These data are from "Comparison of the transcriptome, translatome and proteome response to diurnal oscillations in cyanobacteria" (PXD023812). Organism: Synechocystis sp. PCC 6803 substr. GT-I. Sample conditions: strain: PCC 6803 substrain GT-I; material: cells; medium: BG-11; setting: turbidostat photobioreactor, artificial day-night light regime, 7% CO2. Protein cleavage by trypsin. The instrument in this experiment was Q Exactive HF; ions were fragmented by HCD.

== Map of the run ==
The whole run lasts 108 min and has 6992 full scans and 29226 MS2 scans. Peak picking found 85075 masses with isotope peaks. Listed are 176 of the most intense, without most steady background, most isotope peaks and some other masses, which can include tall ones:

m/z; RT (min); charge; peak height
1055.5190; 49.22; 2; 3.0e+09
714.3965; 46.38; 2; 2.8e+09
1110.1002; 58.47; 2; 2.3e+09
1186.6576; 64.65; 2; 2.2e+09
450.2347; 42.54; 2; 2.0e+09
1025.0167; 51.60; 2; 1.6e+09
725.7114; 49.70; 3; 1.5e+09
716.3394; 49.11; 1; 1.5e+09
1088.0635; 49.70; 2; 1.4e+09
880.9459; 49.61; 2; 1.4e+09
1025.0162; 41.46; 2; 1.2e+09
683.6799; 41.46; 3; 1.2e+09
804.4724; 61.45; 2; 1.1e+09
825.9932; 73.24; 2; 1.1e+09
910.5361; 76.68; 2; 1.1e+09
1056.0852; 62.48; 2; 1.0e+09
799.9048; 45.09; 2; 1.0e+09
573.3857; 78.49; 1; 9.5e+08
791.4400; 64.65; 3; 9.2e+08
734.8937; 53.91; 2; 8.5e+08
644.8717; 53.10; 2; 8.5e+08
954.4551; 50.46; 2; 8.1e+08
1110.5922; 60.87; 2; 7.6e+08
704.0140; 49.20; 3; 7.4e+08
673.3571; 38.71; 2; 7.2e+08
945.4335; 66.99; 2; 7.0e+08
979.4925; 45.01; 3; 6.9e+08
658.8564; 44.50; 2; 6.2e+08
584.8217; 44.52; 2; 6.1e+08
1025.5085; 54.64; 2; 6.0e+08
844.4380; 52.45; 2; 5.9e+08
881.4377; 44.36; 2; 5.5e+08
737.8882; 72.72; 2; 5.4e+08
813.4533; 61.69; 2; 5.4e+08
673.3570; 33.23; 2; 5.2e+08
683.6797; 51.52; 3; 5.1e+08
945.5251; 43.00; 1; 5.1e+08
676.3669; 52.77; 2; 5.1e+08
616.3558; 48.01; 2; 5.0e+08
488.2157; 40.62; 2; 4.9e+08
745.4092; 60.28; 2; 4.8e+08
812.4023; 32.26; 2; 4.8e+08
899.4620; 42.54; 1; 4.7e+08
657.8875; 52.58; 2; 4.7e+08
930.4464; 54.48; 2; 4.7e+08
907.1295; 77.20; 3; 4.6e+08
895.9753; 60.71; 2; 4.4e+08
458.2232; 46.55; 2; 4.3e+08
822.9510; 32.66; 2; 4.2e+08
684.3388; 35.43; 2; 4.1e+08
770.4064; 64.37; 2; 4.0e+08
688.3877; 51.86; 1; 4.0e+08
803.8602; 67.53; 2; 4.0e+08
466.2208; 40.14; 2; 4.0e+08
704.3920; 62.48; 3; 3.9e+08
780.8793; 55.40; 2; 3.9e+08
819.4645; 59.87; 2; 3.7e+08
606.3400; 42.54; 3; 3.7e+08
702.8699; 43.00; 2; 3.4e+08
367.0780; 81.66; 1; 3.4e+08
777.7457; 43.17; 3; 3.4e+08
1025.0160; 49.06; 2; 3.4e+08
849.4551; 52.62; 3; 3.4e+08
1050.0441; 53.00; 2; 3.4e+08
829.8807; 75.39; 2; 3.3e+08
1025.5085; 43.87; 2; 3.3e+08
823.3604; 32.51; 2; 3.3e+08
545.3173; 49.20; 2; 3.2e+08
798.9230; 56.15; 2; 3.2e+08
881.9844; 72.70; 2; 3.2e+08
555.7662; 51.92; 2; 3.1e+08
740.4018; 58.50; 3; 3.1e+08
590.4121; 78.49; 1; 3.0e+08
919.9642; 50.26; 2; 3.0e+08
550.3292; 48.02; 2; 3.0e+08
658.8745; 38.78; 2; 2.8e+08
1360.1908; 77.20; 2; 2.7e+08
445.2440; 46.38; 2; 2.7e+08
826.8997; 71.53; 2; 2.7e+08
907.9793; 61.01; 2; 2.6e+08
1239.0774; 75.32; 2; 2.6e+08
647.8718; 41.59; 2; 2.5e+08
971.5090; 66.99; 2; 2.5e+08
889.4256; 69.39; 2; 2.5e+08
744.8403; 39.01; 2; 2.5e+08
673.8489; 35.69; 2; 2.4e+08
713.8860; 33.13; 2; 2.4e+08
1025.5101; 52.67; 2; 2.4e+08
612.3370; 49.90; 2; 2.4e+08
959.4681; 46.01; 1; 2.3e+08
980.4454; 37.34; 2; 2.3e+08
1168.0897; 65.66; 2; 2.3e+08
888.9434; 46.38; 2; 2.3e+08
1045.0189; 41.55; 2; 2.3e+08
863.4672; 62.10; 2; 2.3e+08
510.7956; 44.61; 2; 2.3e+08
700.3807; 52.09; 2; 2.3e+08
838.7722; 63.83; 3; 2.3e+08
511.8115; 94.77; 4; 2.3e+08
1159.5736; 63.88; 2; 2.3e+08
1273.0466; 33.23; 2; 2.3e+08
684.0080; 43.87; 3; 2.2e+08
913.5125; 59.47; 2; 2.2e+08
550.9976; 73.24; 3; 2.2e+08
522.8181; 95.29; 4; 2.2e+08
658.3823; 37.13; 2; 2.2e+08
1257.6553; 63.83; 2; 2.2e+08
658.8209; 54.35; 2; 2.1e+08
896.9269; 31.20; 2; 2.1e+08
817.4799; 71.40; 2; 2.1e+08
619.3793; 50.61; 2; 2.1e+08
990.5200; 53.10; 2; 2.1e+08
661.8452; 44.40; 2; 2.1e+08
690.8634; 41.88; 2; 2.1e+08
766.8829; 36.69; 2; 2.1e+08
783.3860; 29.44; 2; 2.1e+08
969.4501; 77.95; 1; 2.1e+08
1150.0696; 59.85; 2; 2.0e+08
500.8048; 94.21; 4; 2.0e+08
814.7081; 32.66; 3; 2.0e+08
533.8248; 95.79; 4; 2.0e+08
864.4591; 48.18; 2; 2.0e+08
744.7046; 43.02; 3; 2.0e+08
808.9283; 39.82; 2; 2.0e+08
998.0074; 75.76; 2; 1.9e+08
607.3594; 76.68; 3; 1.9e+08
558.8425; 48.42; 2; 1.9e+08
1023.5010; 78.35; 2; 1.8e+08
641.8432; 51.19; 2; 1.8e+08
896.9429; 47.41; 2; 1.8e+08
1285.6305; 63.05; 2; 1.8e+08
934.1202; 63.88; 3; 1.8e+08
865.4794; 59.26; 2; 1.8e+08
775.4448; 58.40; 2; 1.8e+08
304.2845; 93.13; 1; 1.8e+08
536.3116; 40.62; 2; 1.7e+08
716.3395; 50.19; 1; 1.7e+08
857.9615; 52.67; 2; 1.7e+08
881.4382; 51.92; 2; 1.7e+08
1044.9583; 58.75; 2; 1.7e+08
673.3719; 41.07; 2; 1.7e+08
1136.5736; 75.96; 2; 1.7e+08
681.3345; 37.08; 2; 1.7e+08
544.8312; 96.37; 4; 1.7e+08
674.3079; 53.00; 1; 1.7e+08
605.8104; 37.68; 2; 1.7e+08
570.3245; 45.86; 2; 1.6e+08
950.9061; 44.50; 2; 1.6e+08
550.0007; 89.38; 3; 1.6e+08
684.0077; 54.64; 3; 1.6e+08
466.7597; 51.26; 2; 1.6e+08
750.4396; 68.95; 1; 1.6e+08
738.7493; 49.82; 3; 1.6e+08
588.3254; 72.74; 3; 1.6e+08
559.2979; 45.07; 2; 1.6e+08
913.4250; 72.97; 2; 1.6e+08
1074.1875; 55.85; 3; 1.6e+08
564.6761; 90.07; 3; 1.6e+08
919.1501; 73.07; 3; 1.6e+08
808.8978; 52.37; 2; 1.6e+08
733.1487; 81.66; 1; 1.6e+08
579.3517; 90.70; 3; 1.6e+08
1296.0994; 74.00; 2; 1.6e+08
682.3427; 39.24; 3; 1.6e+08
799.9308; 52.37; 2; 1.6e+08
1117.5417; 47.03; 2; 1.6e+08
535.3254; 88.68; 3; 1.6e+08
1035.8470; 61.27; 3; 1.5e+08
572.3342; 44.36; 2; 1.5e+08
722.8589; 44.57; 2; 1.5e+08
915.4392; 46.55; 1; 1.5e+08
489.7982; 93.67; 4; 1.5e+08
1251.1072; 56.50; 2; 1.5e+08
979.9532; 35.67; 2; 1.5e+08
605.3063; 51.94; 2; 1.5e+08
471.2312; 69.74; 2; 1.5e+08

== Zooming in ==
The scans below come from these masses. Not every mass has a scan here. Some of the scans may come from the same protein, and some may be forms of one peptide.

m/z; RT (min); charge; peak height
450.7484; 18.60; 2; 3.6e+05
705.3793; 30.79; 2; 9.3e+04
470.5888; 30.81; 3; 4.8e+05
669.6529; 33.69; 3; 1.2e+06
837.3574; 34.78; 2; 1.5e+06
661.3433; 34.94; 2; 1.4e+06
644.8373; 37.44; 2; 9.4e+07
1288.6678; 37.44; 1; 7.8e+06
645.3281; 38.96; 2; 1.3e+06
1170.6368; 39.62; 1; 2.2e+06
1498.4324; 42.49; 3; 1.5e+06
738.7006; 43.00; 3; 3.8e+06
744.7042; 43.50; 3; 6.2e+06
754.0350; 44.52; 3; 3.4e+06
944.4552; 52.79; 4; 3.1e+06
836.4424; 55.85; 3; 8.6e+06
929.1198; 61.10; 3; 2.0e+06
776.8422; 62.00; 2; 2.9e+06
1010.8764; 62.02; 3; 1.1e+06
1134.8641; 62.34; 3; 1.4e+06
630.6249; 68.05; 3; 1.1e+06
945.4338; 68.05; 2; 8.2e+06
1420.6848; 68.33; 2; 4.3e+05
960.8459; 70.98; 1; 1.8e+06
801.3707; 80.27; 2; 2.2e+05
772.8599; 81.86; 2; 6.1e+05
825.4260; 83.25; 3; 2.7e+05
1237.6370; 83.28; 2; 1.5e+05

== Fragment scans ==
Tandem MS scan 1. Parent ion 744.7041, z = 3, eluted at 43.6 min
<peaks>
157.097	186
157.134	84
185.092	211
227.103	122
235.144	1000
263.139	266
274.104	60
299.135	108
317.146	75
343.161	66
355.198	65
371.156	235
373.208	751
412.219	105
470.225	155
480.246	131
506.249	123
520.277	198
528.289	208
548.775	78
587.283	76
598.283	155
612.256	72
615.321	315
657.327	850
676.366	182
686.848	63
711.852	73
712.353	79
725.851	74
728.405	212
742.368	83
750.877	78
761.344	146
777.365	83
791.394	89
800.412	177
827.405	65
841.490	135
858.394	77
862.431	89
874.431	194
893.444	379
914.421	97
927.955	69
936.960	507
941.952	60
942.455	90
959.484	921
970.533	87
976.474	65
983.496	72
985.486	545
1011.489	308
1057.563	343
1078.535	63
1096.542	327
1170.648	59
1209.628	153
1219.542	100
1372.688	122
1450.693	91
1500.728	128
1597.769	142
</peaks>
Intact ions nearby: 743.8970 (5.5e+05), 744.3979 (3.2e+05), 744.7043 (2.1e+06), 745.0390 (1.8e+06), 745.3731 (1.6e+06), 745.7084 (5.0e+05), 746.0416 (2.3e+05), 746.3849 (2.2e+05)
ID: VYPSGEVQYLHPADGVFPEK
How sure: 0.99
Next best: none
Protein: Photosystem I reaction center subunit II (psaD, P19569)
Annotated peaks: 157.10 internal-GV, 185.09 internal-PS, 227.10 internal-PE, 235.14 a2, 263.14 b2, 274.10 internal-SGE, 343.16 internal-ADGV, 355.20 y3-H2O, 371.16 internal-PSGE, 373.21 y3, 470.23 internal-PSGEV, 480.25 y9(2+), 520.28 y4, 548.78 y10(2+), 587.28 internal-PADGVF, 598.28 internal-PSGEVQ, 657.33 y18(3+), 676.37 y6, 686.85 y12(2+), 712.35 b13-H2O(2+), 742.37 y13-NH3(2+), 750.88 y13(2+), 791.39 y7, 800.41 y14(2+), 862.43 y8, 893.44 y16(2+), 927.96 y17-H2O(2+), 936.96 y17(2+), 942.46 y9-NH3, 959.48 y9, 976.47 y18-H2O(2+), 985.49 y18(2+), 1078.54 y10-H2O, 1096.54 y10, 1209.63 y11, 1372.69 y12

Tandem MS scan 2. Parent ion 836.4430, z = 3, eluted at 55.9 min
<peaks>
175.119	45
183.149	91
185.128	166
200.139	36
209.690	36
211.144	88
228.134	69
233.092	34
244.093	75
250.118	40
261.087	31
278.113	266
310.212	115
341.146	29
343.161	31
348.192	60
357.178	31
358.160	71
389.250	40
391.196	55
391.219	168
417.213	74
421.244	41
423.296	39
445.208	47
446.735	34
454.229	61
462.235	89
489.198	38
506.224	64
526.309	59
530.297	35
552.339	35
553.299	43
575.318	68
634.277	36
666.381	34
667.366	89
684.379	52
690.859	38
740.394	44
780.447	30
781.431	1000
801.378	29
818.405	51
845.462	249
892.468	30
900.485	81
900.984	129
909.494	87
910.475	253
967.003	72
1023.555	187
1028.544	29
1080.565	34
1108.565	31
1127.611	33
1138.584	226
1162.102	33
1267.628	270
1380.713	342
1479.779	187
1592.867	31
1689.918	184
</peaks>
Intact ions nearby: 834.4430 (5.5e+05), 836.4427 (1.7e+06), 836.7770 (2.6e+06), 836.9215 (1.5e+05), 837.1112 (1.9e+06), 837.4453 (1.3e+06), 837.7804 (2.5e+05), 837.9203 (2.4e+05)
ID: AIYNLDQPIVLEDLEPGTHTLR
How sure: 0.99
Next best: none
Protein: Slr1624 protein (slr1624, P74339)
Annotated peaks: 175.12 y1, 183.15 internal-PI-CO, 185.13 b2, 200.14 internal-NL-CO, 211.14 internal-PI, 228.13 internal-NL, 244.09 internal-DQ, 250.12 internal-YN-CO, 278.11 internal-YN, 310.21 internal-PIV, 341.15 internal-DQP, 343.16 internal-NLD, 348.19 b3, 357.18 internal-LDQ, 358.16 internal-LED, 389.25 y3, 391.20 internal-IYN, 391.22 y7(2+), 423.30 internal-PIVL, 445.21 b4-NH3, 446.74 y8-H2O(2+), 454.23 internal-LDQP, 462.24 b4, 506.22 internal-YNLD, 526.31 y4, 552.34 internal-PIVLE, 575.32 b5, 667.37 internal-PIVLED, 684.38 y6, 690.86 y12(2+), 740.39 y13(2+), 781.43 y7, 801.38 b7-NH3, 818.41 b7, 845.46 y15(2+), 892.47 y8-H2O, 900.49 y16-H2O(2+), 900.98 y16-NH3(2+), 909.49 y16(2+), 910.48 y8, 967.00 y17(2+), 1023.56 y9, 1028.54 b9, 1080.57 y19(2+), 1127.61 b10, 1138.58 y10, 1162.10 y20(2+), 1267.63 y11, 1380.71 y12, 1479.78 y13, 1592.87 y14, 1689.92 y15

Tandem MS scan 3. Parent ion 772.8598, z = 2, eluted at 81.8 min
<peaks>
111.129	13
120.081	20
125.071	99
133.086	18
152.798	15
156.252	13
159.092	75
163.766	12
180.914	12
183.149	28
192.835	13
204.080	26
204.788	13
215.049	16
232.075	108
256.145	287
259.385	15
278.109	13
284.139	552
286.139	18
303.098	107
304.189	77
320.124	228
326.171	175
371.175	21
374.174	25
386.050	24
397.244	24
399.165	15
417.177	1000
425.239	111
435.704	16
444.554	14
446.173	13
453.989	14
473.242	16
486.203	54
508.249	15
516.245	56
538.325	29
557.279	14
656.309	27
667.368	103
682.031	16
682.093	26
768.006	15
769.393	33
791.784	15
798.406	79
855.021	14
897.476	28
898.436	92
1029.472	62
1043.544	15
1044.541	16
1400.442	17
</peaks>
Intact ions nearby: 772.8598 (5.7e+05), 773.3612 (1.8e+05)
ID: AC[+57.0215]PLDVLEMVPWD
How sure: 0.99
Next best: none
Protein: Photosystem I iron-sulfur center (psaC, P32422)
Annotated peaks: 159.09 imm. W, 204.08 a2, 232.08 b2, 256.15 internal-PW-CO, 284.14 internal-PW, 320.12 y2, 326.17 internal-PLD, 371.18 internal-C[+57.0215]PL, 374.17 internal-LEM, 399.17 y3-H2O, 417.18 y3, 425.24 internal-PLDV, 473.24 internal-VLEM, 486.20 internal-C[+57.0215]PLD, 516.25 y4, 538.33 internal-PLDVL, 656.31 b6, 667.37 internal-PLDVLE, 769.39 b7, 898.44 b8, 1029.47 b9

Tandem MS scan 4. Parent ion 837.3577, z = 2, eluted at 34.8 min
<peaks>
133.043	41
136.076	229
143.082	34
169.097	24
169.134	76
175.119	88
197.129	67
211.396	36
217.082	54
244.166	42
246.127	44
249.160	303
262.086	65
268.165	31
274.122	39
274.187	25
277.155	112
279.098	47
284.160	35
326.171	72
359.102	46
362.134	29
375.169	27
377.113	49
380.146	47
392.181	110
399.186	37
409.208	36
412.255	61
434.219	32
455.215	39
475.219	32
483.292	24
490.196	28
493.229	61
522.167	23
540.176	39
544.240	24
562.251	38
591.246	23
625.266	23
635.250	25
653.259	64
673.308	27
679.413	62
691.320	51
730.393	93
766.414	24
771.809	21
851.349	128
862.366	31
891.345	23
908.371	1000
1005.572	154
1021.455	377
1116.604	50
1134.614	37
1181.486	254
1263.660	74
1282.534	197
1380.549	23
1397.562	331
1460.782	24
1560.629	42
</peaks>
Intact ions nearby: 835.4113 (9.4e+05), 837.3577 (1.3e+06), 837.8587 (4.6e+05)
ID: IYDTC[+57.0215]IGC[+57.0215]T[+27.9949]QC[+57.0215]VR
How sure: 0.90
Next best: none
Protein: Photosystem I iron-sulfur center (psaC, P32422)
Annotated peaks: 133.04 imm. C(cam), 136.08 imm. Y, 175.12 y1, 217.08 internal-DT, 246.13 internal-C[+57.0215]I-CO, 249.16 a2, 262.09 internal-TC[+57.0215], 274.12 internal-C[+57.0215]I, 274.19 y2, 277.16 b2, 279.10 internal-YD, 359.10 internal-DTC[+57.0215]-H2O, 362.13 internal-YDT-H2O, 375.17 internal-TC[+57.0215]I, 377.11 internal-DTC[+57.0215], 380.15 internal-YDT, 392.18 b3, 434.22 y3, 475.22 b4-H2O, 490.20 internal-DTC[+57.0215]I, 493.23 b4, 540.18 internal-YDTC[+57.0215], 591.25 y9(2+), 625.27 a5, 635.25 b5-H2O, 653.26 b5, 673.31 y5-H2O, 691.32 y5, 771.81 y12-H2O(2+), 851.35 y6, 891.35 y7-NH3, 908.37 y7, 1021.46 y8, 1181.49 y9, 1282.53 y10, 1397.56 y11, 1560.63 y12

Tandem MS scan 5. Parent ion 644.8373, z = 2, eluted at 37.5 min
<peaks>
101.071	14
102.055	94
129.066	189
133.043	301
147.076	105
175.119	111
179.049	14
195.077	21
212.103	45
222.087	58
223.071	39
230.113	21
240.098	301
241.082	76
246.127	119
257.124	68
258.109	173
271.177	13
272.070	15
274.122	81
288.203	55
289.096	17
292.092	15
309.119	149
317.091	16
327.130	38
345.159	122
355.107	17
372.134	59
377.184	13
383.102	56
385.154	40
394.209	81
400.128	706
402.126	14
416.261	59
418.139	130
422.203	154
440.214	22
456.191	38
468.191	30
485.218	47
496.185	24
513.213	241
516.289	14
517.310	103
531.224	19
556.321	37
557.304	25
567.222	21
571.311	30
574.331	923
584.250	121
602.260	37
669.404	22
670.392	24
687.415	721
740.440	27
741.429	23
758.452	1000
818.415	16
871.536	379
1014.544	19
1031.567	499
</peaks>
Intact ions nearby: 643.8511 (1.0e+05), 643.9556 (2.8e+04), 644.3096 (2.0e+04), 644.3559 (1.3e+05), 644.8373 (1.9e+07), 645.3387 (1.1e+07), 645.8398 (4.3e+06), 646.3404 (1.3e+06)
ID: EQC[+57.0215]LALGTQLR
How sure: 0.99
Next best: none
Protein: Photosystem I reaction center subunit II (psaD, P19569)
Annotated peaks: 101.07 imm. Q, 102.06 a1, 133.04 imm. C(cam), 175.12 y1, 230.11 a2, 240.10 b2-H2O, 241.08 b2-NH3, 246.13 internal-C[+57.0215]L-CO, 258.11 b2, 271.18 y2-NH3, 274.12 internal-C[+57.0215]L, 288.20 y2, 289.10 internal-QC[+57.0215], 345.16 internal-C[+57.0215]LA, 400.13 b3-H2O, 416.26 y3, 418.14 b3, 513.21 b4-H2O, 516.29 y9(2+), 517.31 y4, 531.22 b4, 556.32 y5-H2O, 557.30 y5-NH3, 571.31 y10-H2O(2+), 574.33 y5, 584.25 b5-H2O, 602.26 b5, 669.40 y6-H2O, 670.39 y6-NH3, 687.42 y6, 740.44 y7-H2O, 741.43 y7-NH3, 758.45 y7, 871.54 y8, 1014.54 y9-NH3, 1031.57 y9

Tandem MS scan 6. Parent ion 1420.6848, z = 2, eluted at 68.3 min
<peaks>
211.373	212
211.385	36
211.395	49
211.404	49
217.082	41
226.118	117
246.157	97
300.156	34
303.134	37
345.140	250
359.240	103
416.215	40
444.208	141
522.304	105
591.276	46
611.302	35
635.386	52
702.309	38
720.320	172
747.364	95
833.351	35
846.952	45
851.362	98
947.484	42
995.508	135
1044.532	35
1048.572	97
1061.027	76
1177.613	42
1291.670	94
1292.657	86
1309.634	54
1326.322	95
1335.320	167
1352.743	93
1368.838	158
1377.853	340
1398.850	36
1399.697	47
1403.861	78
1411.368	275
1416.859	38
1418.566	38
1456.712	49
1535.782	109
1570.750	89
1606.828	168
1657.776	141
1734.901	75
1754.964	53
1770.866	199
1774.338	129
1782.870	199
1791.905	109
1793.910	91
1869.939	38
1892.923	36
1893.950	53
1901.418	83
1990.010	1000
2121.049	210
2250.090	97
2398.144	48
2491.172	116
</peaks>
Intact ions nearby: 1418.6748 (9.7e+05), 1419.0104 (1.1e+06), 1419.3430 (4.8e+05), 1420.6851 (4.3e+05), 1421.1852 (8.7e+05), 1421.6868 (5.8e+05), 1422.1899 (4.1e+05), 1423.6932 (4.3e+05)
ID: SEQVFEMPTGGAAIMNEGENLLYLAR
How sure: 0.99
Next best: none
Protein: Photosystem I reaction center subunit II (psaD, P19569)
Annotated peaks: 217.08 b2, 246.16 y2, 345.14 b3, 359.24 y3, 416.22 a4, 444.21 b4, 522.30 y4, 591.28 b5, 635.39 y5, 702.31 b6-H2O, 720.32 b6, 833.35 b7-H2O, 851.36 b7, 995.51 y19(2+), 1048.57 y9, 1061.03 y20(2+), 1177.61 y10, 1291.67 y11, 1535.78 y13, 1606.83 y14, 1791.91 y17, 1990.01 y19, 2121.05 y20, 2250.09 y21

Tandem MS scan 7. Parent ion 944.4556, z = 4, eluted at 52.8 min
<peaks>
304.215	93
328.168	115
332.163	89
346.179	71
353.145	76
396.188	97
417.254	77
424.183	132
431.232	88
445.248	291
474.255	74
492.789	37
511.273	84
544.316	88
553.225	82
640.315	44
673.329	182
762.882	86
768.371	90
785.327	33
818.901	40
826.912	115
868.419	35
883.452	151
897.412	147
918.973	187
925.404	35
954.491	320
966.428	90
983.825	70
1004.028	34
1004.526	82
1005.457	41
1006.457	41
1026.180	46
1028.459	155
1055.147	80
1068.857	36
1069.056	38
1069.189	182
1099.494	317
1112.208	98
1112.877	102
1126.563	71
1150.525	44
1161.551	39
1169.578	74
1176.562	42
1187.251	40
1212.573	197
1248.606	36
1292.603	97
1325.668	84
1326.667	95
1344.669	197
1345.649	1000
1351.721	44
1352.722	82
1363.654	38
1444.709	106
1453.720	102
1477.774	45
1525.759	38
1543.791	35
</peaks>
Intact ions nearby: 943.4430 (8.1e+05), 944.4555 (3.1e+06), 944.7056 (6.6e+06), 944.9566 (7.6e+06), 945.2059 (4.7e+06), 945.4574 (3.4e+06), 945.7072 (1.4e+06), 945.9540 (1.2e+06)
ID: ESGPAEEQRPLDQSDEVAALQAQLLAMEQEHQAR
How sure: 0.99
Next best: none
Protein: Sll1665 protein (sll1665, P72805)
Annotated peaks: 353.15 b4-H2O, 424.18 b5-H2O, 511.27 y4, 553.23 b6-H2O, 640.32 y5, 762.88 y13(2+), 768.37 y6, 826.91 y14(2+), 883.45 y15(2+), 897.41 y7, 918.97 y16(2+), 925.40 b17-H2O(2+), 954.49 y17(2+), 966.43 b9-H2O, 1004.03 y18(2+), 1005.46 b19(2+), 1028.46 y8, 1068.86 y28(3+), 1099.49 y9, 1161.55 b22(2+), 1169.58 y21(2+), 1176.56 b11-H2O, 1212.57 y10, 1325.67 y11, 1326.67 y11 iso1, 1453.72 y12

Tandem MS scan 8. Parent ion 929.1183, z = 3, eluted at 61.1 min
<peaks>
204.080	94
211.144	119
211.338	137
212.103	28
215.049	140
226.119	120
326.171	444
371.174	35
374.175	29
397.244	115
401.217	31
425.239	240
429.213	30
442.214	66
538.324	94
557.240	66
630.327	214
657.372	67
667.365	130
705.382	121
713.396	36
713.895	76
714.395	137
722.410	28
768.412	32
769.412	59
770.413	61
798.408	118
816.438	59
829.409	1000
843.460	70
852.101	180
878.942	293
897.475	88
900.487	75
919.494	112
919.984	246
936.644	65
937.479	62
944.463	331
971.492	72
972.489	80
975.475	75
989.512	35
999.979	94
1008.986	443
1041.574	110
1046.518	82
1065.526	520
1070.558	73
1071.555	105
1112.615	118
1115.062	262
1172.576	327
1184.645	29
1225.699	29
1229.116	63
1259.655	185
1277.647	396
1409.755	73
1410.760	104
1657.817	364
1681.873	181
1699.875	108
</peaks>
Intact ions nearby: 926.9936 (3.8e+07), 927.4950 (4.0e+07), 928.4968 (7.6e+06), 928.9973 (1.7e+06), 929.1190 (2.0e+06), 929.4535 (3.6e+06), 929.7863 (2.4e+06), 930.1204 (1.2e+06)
ID: AC[+57.0215]PLDVLEMVPWDGC[+57.0215]K[+14.0157]AAQIASSPR
How sure: 0.35
Next best: none
Protein: Photosystem I iron-sulfur center (psaC, P32422), if the peptide is right
Annotated peaks: 204.08 a2, 211.14 internal-PL, 326.17 internal-PLD, 371.17 internal-C[+57.0215]PL, 374.18 internal-LEM, 425.24 internal-PLDV, 429.21 y4-NH3, 442.21 b4, 538.32 internal-PLDVL, 557.24 b5, 630.33 y12(2+), 667.37 internal-PLDVLE, 829.41 y15(2+), 852.10 y23(3+), 878.94 y16(2+), 900.49 y9, 944.46 y17(2+), 999.98 y18-H2O(2+), 1008.99 y18(2+), 1065.53 y19(2+), 1115.06 y20(2+), 1172.58 y21(2+), 1229.12 y22(2+), 1259.66 y12, 1277.65 y23(2+), 1657.82 y15

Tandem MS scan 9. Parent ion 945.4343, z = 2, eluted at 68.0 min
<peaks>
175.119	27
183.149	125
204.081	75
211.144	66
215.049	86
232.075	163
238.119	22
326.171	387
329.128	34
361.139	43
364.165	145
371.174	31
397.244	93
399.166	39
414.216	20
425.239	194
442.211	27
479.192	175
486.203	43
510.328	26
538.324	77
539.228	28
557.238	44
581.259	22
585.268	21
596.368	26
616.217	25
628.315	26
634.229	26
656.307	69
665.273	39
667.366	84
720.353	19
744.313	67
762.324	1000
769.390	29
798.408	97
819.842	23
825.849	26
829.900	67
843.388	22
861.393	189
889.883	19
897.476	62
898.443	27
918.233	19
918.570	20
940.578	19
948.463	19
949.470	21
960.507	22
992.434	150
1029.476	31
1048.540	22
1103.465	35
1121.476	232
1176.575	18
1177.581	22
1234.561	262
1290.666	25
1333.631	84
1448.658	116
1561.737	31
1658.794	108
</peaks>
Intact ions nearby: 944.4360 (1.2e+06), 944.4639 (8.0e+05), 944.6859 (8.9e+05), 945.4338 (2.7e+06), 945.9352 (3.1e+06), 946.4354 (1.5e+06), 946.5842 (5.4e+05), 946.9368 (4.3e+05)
Relative to scan 3, this peptide measures about 345.15 Da heavier. Recurring here: scan 3's b2, b6, b7, b8 and b9. Moved by the same mass: scan 3's y2 to 665.27 (y5 here), y3 to 762.32 (y6 here), y4 to 861.39 (y7 here).
ID: AC[+57.0215]PLDVLEMVPWDGC[+57.0215]K
How sure: 0.99
Next best: none
Protein: Photosystem I iron-sulfur center (psaC, P32422)
Annotated peaks: 183.15 internal-PL-CO, 204.08 a2, 211.14 internal-PL, 232.08 b2, 326.17 internal-PLD, 329.13 b3, 364.17 y3, 371.17 internal-C[+57.0215]PL, 399.17 internal-PWD, 414.22 a4, 425.24 internal-PLDV, 442.21 b4, 479.19 y4, 486.20 internal-C[+57.0215]PLD, 538.32 internal-PLDVL, 539.23 b5-H2O, 557.24 b5, 616.22 internal-PWDGC[+57.0215], 628.32 a6, 656.31 b6, 665.27 y5, 667.37 internal-PLDVLE, 744.31 y6-H2O, 762.32 y6, 769.39 b7, 829.90 y14(2+), 843.39 y7-H2O, 861.39 y7, 898.44 b8, 992.43 y8, 1029.48 b9, 1103.47 y9-H2O, 1121.48 y9, 1234.56 y10, 1333.63 y11, 1448.66 y12, 1561.74 y13, 1658.79 y14

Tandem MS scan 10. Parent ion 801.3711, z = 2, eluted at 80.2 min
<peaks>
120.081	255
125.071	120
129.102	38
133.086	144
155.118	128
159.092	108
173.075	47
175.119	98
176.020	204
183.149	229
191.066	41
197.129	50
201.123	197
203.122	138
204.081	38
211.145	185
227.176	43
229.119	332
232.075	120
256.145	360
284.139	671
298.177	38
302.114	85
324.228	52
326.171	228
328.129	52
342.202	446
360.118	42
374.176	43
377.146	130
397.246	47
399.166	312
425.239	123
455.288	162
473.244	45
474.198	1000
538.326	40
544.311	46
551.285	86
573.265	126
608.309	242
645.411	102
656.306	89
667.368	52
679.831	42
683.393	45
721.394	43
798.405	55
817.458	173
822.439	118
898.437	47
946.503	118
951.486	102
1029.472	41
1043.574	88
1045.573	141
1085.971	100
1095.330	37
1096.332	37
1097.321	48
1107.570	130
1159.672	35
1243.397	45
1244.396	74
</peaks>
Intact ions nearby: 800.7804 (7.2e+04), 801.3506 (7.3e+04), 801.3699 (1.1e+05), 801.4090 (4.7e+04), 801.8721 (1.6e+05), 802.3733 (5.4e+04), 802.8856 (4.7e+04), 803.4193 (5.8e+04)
Compared with scan 3, this peptide measures about 57.02 Da heavier. Recurring here: scan 3's b2, b6, b8 and b9. Shifted by that mass: scan 3's y2 to 377.15 (y3 here), y3 to 474.20 (y4 here), y4 to 573.27 (y5 here).
ID: AC[+57.0215]PLDVLEMVPWDG
How sure: 0.99
Next best: none
Protein: Photosystem I iron-sulfur center (psaC, P32422)
Annotated peaks: 159.09 imm. W, 191.07 y2, 204.08 a2, 232.08 b2, 326.17 internal-PLD, 342.20 internal-VLE, 374.18 internal-LEM, 377.15 y3, 399.17 internal-PWD, 425.24 internal-PLDV, 473.24 internal-VLEM, 474.20 y4, 538.33 internal-PLDVL, 573.27 y5, 656.31 b6, 667.37 internal-PLDVLE, 898.44 b8, 1029.47 b9

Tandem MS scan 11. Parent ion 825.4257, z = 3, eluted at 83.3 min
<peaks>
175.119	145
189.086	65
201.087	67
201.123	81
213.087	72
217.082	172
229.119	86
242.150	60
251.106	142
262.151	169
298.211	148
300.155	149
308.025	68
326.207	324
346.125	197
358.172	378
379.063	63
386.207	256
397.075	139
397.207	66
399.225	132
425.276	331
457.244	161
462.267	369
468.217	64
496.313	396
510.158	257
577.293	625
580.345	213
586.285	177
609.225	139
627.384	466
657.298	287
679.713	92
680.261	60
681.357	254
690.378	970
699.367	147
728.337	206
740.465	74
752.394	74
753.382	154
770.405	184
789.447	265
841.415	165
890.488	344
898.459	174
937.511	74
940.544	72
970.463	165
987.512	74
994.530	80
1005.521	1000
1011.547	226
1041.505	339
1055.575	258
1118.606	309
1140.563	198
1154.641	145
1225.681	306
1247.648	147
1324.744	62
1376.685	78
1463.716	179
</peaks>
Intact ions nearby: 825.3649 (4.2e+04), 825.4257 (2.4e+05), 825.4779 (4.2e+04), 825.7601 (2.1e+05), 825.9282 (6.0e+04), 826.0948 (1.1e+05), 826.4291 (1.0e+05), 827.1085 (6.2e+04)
ID: ETLQNLAQISEEIDTVLDSISR
How sure: 0.99
Next best: none
Protein: PilJ protein (pilJ, P73173)
Annotated peaks: 175.12 y1, 189.09 internal-SE-CO, 201.12 internal-IS, 213.09 b2-H2O, 217.08 internal-SE, 229.12 internal-ID, 242.15 internal-LQ, 262.15 y2, 346.13 internal-SEE, 462.27 y4, 577.29 y5, 586.29 b5, 681.36 b6-H2O, 690.38 y6, 699.37 b6, 752.39 b7-H2O, 753.38 b7-NH3, 770.41 b7, 789.45 y7, 890.49 y8, 898.46 b8, 987.51 y9-H2O, 994.53 b9-NH3, 1005.52 y9, 1011.55 b9, 1118.61 y10, 1247.65 y11, 1376.69 y12, 1463.72 y13

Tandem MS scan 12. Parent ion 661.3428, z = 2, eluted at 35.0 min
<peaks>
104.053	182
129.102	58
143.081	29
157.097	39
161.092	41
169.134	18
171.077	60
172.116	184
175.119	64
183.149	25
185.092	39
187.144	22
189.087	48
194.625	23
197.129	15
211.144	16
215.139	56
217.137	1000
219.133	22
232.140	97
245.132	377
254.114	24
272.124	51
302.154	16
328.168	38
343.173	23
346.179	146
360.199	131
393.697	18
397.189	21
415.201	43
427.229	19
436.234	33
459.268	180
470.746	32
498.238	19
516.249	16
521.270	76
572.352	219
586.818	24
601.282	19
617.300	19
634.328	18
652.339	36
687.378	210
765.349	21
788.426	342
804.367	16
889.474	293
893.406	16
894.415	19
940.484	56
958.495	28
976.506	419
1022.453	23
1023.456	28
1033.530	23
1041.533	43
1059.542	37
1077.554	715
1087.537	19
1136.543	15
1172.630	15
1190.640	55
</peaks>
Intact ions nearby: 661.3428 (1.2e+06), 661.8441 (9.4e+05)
ID: MLTSTTDIVQGR
How sure: 0.99
Next best: none
Protein: UPF0145 protein sll118 (sll1118, P73346)
Annotated peaks: 104.05 imm. M, 161.09 internal-TS-CO, 171.08 internal-TS-H2O, 175.12 y1, 187.14 internal-LT-CO, 189.09 internal-TS, 197.13 internal-LT-H2O, 215.14 internal-LT, 217.14 a2, 232.14 y2, 245.13 b2, 328.17 b3-H2O, 343.17 y3-NH3, 346.18 b3, 360.20 y3, 415.20 b4-H2O, 436.23 y8-H2O(2+), 459.27 y4, 516.25 b5-H2O, 572.35 y5, 586.82 y11-H2O(2+), 617.30 b6-H2O, 652.34 precursor-H2O(2+), 687.38 y6, 788.43 y7, 889.47 y8, 958.50 y9-H2O, 976.51 y9, 1059.54 y10-H2O, 1077.55 y10, 1172.63 y11-H2O, 1190.64 y11

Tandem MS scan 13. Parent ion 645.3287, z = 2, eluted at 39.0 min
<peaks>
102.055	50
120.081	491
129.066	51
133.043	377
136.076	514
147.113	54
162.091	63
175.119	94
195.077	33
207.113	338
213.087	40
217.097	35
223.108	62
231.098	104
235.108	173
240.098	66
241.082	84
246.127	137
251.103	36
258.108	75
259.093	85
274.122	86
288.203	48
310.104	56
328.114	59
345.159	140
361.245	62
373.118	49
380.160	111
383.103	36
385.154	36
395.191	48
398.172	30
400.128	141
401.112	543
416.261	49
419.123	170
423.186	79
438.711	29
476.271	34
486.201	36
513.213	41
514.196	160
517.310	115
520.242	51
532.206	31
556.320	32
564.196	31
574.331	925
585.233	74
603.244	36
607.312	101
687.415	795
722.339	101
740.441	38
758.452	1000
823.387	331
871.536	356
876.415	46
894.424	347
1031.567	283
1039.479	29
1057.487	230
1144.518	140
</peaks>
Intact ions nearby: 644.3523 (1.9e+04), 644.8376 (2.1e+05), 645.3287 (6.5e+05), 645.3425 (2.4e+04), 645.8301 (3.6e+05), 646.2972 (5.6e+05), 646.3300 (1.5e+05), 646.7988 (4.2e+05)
Against scan 5, this peptide measures about 0.98 Da heavier. The peaks in common include that scan's y2, y3, y4, y5, y6, y7, y8 and y9. Moved by the same mass: scan 5's b2 to 259.09, b3 to 419.12, b4 to 532.21, b5 to 603.24.
ID: EQ[+0.9840]C[+57.0215]LALGTQLR
How sure: 0.98
Next best: none
Protein: Photosystem I reaction center subunit II (psaD, P19569)
Annotated peaks: 102.06 a1, 133.04 imm. C(cam), 175.12 y1, 231.10 a2, 241.08 b2-H2O, 246.13 internal-C[+57.0215]L-CO, 259.09 b2, 274.12 internal-C[+57.0215]L, 288.20 y2, 345.16 internal-C[+57.0215]LA, 401.11 b3-H2O, 416.26 y3, 419.12 b3, 514.20 b4-H2O, 517.31 y4, 532.21 b4, 556.32 y5-H2O, 574.33 y5, 585.23 b5-H2O, 603.24 b5, 687.42 y6, 740.44 y7-H2O, 758.45 y7, 871.54 y8, 1031.57 y9

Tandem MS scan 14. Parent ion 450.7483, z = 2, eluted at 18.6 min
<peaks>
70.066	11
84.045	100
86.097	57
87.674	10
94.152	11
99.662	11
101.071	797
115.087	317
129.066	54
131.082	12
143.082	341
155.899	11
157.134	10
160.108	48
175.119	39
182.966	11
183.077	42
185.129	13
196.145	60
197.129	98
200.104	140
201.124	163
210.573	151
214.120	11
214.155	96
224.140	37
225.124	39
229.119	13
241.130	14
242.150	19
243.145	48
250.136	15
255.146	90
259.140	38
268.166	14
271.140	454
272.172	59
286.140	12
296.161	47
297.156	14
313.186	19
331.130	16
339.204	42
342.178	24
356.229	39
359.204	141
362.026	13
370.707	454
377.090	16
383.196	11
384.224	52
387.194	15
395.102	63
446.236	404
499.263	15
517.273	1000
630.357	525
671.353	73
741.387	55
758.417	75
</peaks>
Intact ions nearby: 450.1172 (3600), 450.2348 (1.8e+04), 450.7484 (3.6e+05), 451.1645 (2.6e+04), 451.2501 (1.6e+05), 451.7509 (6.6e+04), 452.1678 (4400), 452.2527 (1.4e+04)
ID: AAQIASSPR
How sure: 0.99
Next best: none
Protein: Photosystem I iron-sulfur center (psaC, P32422)
Annotated peaks: 70.07 imm. P, 84.05 imm. Q-NH3, 86.10 imm. L/I, 101.07 imm. Q, 115.09 a2, 143.08 b2, 157.13 internal-IA-CO, 175.12 y1, 185.13 internal-IA, 200.10 internal-AQ, 214.16 internal-QI-CO, 242.15 internal-QI, 243.15 a3, 250.14 y5-H2O(2+), 255.15 y2-NH3, 259.14 y5(2+), 271.14 b3, 272.17 y2, 313.19 internal-AQI, 342.18 y3-NH3, 356.23 a4, 359.20 y3, 370.71 y7-H2O(2+), 384.22 b4, 446.24 y4, 499.26 y5-H2O, 517.27 y5, 630.36 y6, 741.39 y7-NH3, 758.42 y7

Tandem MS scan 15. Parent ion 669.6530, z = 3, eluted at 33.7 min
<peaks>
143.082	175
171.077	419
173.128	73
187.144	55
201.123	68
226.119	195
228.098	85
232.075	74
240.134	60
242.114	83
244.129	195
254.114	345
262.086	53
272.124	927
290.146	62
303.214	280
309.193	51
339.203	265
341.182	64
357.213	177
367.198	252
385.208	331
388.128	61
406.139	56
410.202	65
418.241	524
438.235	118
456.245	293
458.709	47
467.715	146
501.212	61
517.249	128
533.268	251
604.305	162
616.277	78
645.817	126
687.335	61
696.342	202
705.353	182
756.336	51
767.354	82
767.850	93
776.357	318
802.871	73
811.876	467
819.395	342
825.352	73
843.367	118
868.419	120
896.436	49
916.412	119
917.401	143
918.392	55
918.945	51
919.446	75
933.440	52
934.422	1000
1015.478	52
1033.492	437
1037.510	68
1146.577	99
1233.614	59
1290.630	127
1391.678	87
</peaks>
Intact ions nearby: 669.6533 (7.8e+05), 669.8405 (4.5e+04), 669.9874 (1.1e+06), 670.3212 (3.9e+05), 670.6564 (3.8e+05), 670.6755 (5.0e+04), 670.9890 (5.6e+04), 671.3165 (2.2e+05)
ID: AAQ[+0.9840]IASSPRTEDC[+57.0215]VGC[+57.0215]KR
How sure: 0.65
Next best: none
Protein: Photosystem I iron-sulfur center (psaC, P32422), if the peptide is right
Annotated peaks: 143.08 b2, 244.13 a3, 254.11 b3-H2O, 272.12 b3, 303.21 y2, 357.21 a4, 367.20 b4-H2O, 385.21 b4, 438.24 b5-H2O, 456.25 b5, 767.35 y13-H2O(2+), 767.85 y13-H2O(2+) iso1, 776.36 y13(2+), 802.87 y14-H2O(2+), 811.88 y14(2+), 868.42 y15(2+)

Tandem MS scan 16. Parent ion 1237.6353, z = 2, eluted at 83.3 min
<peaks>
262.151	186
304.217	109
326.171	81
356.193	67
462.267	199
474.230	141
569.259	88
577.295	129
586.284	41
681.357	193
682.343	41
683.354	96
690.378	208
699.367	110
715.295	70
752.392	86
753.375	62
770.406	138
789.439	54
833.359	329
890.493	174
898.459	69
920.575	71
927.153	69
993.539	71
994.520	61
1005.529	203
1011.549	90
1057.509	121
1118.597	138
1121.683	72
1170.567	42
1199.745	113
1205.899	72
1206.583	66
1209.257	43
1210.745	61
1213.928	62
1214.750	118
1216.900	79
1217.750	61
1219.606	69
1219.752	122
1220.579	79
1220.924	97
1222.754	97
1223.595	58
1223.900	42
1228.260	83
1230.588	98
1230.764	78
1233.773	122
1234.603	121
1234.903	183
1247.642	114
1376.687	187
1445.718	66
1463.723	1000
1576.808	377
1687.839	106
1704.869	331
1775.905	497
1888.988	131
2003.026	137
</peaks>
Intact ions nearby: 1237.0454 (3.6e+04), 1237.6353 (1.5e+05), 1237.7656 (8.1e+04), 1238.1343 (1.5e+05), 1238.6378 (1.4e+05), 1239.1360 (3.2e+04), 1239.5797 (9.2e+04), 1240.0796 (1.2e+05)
The same neutral mass as scan 11, at another charge and at about the same time. The peaks in common include that scan's y6, y7, y8, y9, y10, y11, y12 and y13.
ID: ETLQNLAQISEEIDTVLDSISR
How sure: 0.99
Next best: none
Protein: PilJ protein (pilJ, P73173)
Annotated peaks: 262.15 y2, 326.17 b3-H2O, 356.19 internal-LQN, 462.27 y4, 569.26 b5-NH3, 577.30 y5, 586.28 b5, 681.36 b6-H2O, 682.34 b6-NH3, 690.38 y6, 699.37 b6, 752.39 b7-H2O, 753.38 b7-NH3, 770.41 b7, 789.44 y7, 890.49 y8, 898.46 b8, 993.54 b9-H2O, 994.52 b9-NH3, 1005.53 y9, 1011.55 b9, 1118.60 y10, 1247.64 y11, 1376.69 y12, 1445.72 y13-H2O, 1463.72 y13, 1576.81 y14, 1687.84 y15-NH3, 1704.87 y15, 1775.91 y16, 1888.99 y17, 2003.03 y18

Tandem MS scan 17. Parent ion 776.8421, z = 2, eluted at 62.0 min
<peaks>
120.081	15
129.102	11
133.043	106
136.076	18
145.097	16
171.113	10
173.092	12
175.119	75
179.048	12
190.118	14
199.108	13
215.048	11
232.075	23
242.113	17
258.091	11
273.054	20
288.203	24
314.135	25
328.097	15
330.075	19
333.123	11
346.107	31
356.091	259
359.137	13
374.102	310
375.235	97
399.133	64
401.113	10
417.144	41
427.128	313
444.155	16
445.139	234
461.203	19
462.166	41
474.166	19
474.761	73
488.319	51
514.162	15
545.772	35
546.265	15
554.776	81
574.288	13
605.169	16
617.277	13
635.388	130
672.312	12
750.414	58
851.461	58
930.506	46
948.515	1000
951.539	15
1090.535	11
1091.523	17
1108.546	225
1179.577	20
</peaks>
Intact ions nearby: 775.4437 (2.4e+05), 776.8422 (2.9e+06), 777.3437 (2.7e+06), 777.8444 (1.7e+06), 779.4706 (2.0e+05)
ID: C[+39.9949]ETAC[+57.0215]PTDFLSIR
How sure: 0.75
Next best: none
Protein: Photosystem I iron-sulfur center (psaC, P32422), if the peptide is right
Annotated peaks: 120.08 imm. F, 133.04 imm. C(cam), 145.10 internal-TA-CO, 171.11 internal-PT-CO, 173.09 internal-TA, 175.12 y1, 199.11 internal-PT, 232.08 internal-AC[+57.0215], 258.09 internal-C[+57.0215]P, 273.05 b2, 288.20 y2, 314.14 internal-PTD, 333.12 internal-TAC[+57.0215], 346.11 a3, 356.09 b3-H2O, 359.14 internal-C[+57.0215]PT, 374.10 b3, 375.24 y3, 417.14 a4, 427.13 b4-H2O, 445.14 b4, 461.20 internal-PTDF, 462.17 internal-ETAC[+57.0215], 474.17 internal-C[+57.0215]PTD, 474.76 y8(2+), 488.32 y4, 545.77 y9-H2O(2+), 546.27 y9-NH3(2+), 554.78 y9(2+), 574.29 internal-PTDFL, 605.17 b5, 635.39 y5, 750.41 y6, 851.46 y7, 930.51 y8-H2O, 948.52 y8, 1090.54 y9-H2O, 1091.52 y9-NH3, 1108.55 y9, 1179.58 y10

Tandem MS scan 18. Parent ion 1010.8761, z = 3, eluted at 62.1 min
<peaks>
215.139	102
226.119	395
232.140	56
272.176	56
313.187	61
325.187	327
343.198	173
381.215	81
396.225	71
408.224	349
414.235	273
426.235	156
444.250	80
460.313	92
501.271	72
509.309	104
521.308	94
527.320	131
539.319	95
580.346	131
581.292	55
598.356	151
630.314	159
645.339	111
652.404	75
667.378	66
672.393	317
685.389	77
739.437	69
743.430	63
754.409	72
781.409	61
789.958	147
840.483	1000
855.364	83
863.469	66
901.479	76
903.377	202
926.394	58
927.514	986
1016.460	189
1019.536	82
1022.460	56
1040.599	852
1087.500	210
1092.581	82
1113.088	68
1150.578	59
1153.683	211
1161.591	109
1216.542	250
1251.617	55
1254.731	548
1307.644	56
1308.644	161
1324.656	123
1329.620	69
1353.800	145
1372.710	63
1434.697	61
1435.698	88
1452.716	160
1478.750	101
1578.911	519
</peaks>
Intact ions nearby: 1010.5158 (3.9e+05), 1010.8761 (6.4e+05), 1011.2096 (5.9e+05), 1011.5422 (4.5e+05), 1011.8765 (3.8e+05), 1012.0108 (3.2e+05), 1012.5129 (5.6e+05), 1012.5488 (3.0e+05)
ID: TIQALASSFNQYQPQVTILSPAPDTVLK
How sure: 0.99
Next best: none
Protein: Slr1624 protein (slr1624, P74339)
Annotated peaks: 215.14 b2, 226.12 internal-QP, 313.19 internal-IQA, 325.19 b3-H2O, 343.20 b3, 396.23 b4-H2O, 414.24 b4, 426.24 internal-PQVT, 460.31 y4, 509.31 b5-H2O, 527.32 b5, 539.32 internal-PQVTI, 580.35 b6-H2O, 581.29 internal-PAPDTV, 598.36 b6, 652.40 internal-PQVTIL, 667.38 b7-H2O, 672.39 y6, 685.39 b7, 743.43 y7, 754.41 b8-H2O, 789.96 y15(2+), 840.48 y8, 901.48 b9-H2O, 927.51 y9, 1040.60 y10, 1153.68 y11, 1161.59 b11, 1254.73 y12, 1324.66 b12, 1353.80 y13, 1434.70 b13-H2O, 1435.70 b13-NH3, 1452.72 b13, 1578.91 y15

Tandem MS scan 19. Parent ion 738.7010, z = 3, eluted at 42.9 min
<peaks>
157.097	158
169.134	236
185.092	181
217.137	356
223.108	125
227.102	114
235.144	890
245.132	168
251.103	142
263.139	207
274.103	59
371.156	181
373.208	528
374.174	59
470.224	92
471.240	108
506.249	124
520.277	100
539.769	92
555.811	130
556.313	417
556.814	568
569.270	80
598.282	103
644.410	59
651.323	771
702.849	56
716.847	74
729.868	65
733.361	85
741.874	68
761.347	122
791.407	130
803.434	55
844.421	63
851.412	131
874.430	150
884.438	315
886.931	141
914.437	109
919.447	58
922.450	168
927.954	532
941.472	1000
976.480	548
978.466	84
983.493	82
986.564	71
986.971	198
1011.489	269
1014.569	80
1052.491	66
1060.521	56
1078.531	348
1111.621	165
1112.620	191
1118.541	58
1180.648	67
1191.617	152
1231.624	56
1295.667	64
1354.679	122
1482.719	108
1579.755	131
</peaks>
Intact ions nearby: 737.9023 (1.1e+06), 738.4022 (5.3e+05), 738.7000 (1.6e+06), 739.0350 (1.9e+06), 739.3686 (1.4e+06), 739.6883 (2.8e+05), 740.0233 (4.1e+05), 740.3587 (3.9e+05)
Relative to scan 1, the neutral mass is about 18.01 Da lighter. Recurring here: scan 1's b2, y3 and y4. Moved by the same mass, divided by the ion's charge: scan 1's y8 to 844.42, y9 to 941.47, y9(2+) to 471.24, y10 to 1078.53, y10(2+) to 539.77.
ID: VYPSGEVQYLHPAD[-18.0106]GVFPEK
How sure: 0.85
Next best: none
Protein: Photosystem I reaction center subunit II (psaD, P19569)
Annotated peaks: 157.10 internal-GV, 185.09 internal-PS, 227.10 internal-PE, 235.14 a2, 263.14 b2, 274.10 internal-SGE, 371.16 internal-PSGE, 373.21 y3, 470.22 internal-PSGEV, 471.24 y9(2+), 520.28 y4, 539.77 y10(2+), 569.27 internal-PAD[-18.0106]GVF, 598.28 internal-PSGEVQ, 651.32 y18(3+), 733.36 y13-NH3(2+), 741.87 y13(2+), 761.35 b14-NH3(2+), 791.41 y14(2+), 844.42 y8, 884.44 y16(2+), 919.45 y17-NH3(2+), 927.95 y17(2+), 941.47 y9, 976.48 y18(2+), 1060.52 y10-H2O, 1078.53 y10, 1118.54 b10-H2O, 1191.62 y11, 1354.68 y12

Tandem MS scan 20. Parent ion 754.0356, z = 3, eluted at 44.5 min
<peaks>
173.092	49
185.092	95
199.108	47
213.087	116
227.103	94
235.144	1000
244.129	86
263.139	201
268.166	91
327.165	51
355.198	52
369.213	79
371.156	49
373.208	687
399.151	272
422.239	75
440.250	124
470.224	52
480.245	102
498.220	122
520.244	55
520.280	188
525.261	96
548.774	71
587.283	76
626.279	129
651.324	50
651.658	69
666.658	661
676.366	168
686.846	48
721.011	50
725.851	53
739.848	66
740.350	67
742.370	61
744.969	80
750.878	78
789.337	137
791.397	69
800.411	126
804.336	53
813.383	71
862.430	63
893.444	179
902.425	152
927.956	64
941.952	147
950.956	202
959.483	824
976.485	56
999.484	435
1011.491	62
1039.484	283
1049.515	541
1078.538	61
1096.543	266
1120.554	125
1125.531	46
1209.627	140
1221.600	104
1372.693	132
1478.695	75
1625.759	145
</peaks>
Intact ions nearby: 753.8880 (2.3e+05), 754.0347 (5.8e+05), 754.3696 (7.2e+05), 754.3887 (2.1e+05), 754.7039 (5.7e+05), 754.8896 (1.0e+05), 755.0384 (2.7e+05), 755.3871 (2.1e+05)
Relative to scan 1, the neutral mass is about 27.99 Da heavier. Recurring here: scan 1's y10, y10(2+), y11, y12, y12(2+), y13(2+), y14(2+) and y16(2+). Shifted by that mass, divided by the ion's charge: that scan's y17(2+) to 950.96, y18(2+) to 999.48, y18(3+) to 666.66.
ID: VYPS[+27.9949]GEVQYLHPADGVFPEK
How sure: 0.90
Next best: none
Protein: Photosystem I reaction center subunit II (psaD, P19569)
Annotated peaks: 185.09 internal-PS[+27.9949]-CO, 199.11 internal-PE-CO, 213.09 internal-PS[+27.9949], 227.10 internal-PE, 235.14 a2, 263.14 b2, 355.20 y3-H2O, 373.21 y3, 399.15 internal-PS[+27.9949]GE, 480.25 y9(2+), 498.22 internal-PS[+27.9949]GEV, 520.24 internal-EVQY, 520.28 y4, 548.77 y10(2+), 587.28 internal-PADGVF, 626.28 internal-PS[+27.9949]GEVQ, 666.66 y18(3+), 676.37 y6, 686.85 y12(2+), 721.01 y19(3+), 742.37 y13-NH3(2+), 750.88 y13(2+), 791.40 y7, 800.41 y14(2+), 862.43 y8, 893.44 y16(2+), 941.95 y17-H2O(2+), 950.96 y17(2+), 959.48 y9, 999.48 y18(2+), 1078.54 y10-H2O, 1096.54 y10, 1209.63 y11, 1372.69 y12

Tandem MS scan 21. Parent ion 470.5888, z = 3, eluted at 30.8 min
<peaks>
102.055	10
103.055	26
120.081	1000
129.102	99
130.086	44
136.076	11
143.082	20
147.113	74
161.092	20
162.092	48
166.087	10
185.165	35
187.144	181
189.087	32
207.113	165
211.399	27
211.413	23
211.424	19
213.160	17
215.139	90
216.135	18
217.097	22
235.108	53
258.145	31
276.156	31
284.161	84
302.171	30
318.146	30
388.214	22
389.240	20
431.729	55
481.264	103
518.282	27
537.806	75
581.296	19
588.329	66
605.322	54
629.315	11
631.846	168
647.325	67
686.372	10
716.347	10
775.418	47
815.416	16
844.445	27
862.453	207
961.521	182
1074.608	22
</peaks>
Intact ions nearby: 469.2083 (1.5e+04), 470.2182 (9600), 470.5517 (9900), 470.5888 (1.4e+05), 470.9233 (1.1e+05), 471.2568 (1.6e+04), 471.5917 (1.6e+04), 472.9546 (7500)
ID: FSTIVSKEELEK
How sure: 0.99
Next best: none
Protein: PilJ protein (pilJ, P73173)
Annotated peaks: 102.06 imm. E, 120.08 imm. F, 129.10 y1-H2O, 130.09 y1-NH3, 147.11 y1, 161.09 internal-ST-CO, 185.17 internal-IV-CO, 187.14 internal-TI-CO, 189.09 internal-ST, 207.11 a2, 213.16 internal-IV, 215.14 internal-TI, 216.14 internal-SK, 217.10 b2-H2O, 235.11 b2, 258.15 y2-H2O, 276.16 y2, 284.16 internal-STI-H2O, 302.17 internal-STI, 318.15 b3-H2O, 388.21 y6(2+), 389.24 y3, 431.73 y7(2+), 481.26 y8(2+), 518.28 y4, 537.81 y9(2+), 588.33 y10(2+), 629.32 y5-H2O, 631.85 y11(2+), 647.33 y5, 775.42 y6, 844.45 y7-H2O, 862.45 y7, 961.52 y8, 1074.61 y9

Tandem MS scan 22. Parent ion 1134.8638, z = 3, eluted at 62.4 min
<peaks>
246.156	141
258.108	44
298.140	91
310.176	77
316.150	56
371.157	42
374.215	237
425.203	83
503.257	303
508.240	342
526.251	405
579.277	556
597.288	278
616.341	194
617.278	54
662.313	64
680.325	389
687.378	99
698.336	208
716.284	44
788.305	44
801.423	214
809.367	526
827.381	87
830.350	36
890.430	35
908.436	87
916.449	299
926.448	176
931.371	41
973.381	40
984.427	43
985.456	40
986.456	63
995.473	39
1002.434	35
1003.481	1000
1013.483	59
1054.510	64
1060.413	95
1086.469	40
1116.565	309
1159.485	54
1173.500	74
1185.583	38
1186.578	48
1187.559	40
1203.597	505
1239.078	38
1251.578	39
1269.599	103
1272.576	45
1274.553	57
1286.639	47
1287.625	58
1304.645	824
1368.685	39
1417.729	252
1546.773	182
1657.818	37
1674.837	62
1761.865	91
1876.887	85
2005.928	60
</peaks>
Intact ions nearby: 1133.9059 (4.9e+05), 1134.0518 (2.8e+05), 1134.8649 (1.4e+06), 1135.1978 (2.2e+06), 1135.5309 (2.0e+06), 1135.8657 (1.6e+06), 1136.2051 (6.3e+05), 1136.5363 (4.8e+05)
ID: [-17.0265]-QVVDTATEVSGQAQEDSQEITSLSDNALEQAR
How sure: 0.99
Next best: none
Protein: PilJ protein (pilJ, P73173)
Annotated peaks: 246.16 y2, 258.11 internal-QE, 298.14 internal-VDT-H2O, 310.18 b3, 316.15 internal-VDT, 374.22 y3, 425.20 b4, 503.26 y4, 508.24 b5-H2O, 526.25 b5, 579.28 b6-H2O, 597.29 b6, 616.34 y5, 680.33 b7-H2O, 687.38 y6, 698.34 b7, 801.42 y7, 809.37 b8-H2O, 827.38 b8, 908.44 b9-H2O, 916.45 y8, 926.45 b9, 986.46 y9-NH3, 995.47 b10-H2O, 1003.48 y9, 1013.48 b10, 1116.57 y10, 1185.58 y11-H2O, 1186.58 y11-NH3, 1203.60 y11, 1239.08 y23(2+), 1251.58 b13-H2O, 1269.60 b13, 1286.64 y12-H2O, 1287.63 y12-NH3, 1304.65 y12, 1417.73 y13, 1546.77 y14, 1657.82 y15-NH3, 1674.84 y15, 1761.87 y16, 1876.89 y17, 2005.93 y18

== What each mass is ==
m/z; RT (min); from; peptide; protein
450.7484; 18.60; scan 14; AAQIASSPR; psaC
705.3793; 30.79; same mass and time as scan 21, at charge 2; FSTIVSKEELEK; pilJ
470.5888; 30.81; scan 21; FSTIVSKEELEK; pilJ
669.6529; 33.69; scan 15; AAQ[+0.9840]IASSPRTEDC[+57.0215]VGC[+57.0215]KR (uncertain); psaC, if the peptide is right
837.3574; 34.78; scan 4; IYDTC[+57.0215]IGC[+57.0215]T[+27.9949]QC[+57.0215]VR; psaC
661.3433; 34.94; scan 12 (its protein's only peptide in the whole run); MLTSTTDIVQGR; sll1118 (rests on one peptide)
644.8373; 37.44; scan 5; EQC[+57.0215]LALGTQLR; psaD
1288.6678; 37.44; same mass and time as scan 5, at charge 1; EQC[+57.0215]LALGTQLR; psaD
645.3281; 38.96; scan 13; EQ[+0.9840]C[+57.0215]LALGTQLR; psaD
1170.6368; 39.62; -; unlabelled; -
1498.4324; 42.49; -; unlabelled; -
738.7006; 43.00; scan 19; VYPSGEVQYLHPAD[-18.0106]GVFPEK; psaD
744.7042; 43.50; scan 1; VYPSGEVQYLHPADGVFPEK; psaD
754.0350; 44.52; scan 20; VYPS[+27.9949]GEVQYLHPADGVFPEK; psaD
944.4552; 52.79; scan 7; ESGPAEEQRPLDQSDEVAALQAQLLAMEQEHQAR; Sll1665 protein (P72805)
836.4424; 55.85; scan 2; AIYNLDQPIVLEDLEPGTHTLR; Slr1624 protein (P74339)
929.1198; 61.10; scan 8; AC[+57.0215]PLDVLEMVPWDGC[+57.0215]K[+14.0157]AAQIASSPR (only a guess); psaC, if the peptide is right
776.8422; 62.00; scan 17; C[+39.9949]ETAC[+57.0215]PTDFLSIR (uncertain); psaC, if the peptide is right
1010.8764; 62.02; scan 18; TIQALASSFNQYQPQVTILSPAPDTVLK; Slr1624 protein (P74339)
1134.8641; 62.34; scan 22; [-17.0265]-QVVDTATEVSGQAQEDSQEITSLSDNALEQAR; pilJ
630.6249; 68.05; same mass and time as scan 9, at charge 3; AC[+57.0215]PLDVLEMVPWDGC[+57.0215]K; psaC
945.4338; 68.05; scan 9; AC[+57.0215]PLDVLEMVPWDGC[+57.0215]K; psaC
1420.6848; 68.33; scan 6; SEQVFEMPTGGAAIMNEGENLLYLAR; psaD
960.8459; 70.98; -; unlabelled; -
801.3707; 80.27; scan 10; AC[+57.0215]PLDVLEMVPWDG; psaC
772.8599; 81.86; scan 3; AC[+57.0215]PLDVLEMVPWD; psaC
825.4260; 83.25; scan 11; ETLQNLAQISEEIDTVLDSISR; pilJ
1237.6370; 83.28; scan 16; ETLQNLAQISEEIDTVLDSISR; pilJ

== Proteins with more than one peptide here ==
- Scans 1, 5, 6, 13, 19 and 20: 3 peptides of Photosystem I reaction center subunit II (psaD, P19569). These scans cover residues 36-61, 63-73 and 88-107 of its 141 residues.
- Scans 2 and 18: 2 peptides of Slr1624 protein (slr1624, P74339). These scans cover residues 69-96 and 134-155 of its 458 residues.
- Scans 3, 4, 9, 10 and 14: 5 peptides of Photosystem I iron-sulfur center (psaC, P32422). These scans cover residues 7-44 of its 81 residues. Scans 8, 15 and 17 may belong here too.
- Scans 11, 16, 21 and 22: 3 peptides of PilJ protein (pilJ, P73173). These scans cover residues 360-371, 676-707 and 875-896 of its 953 residues.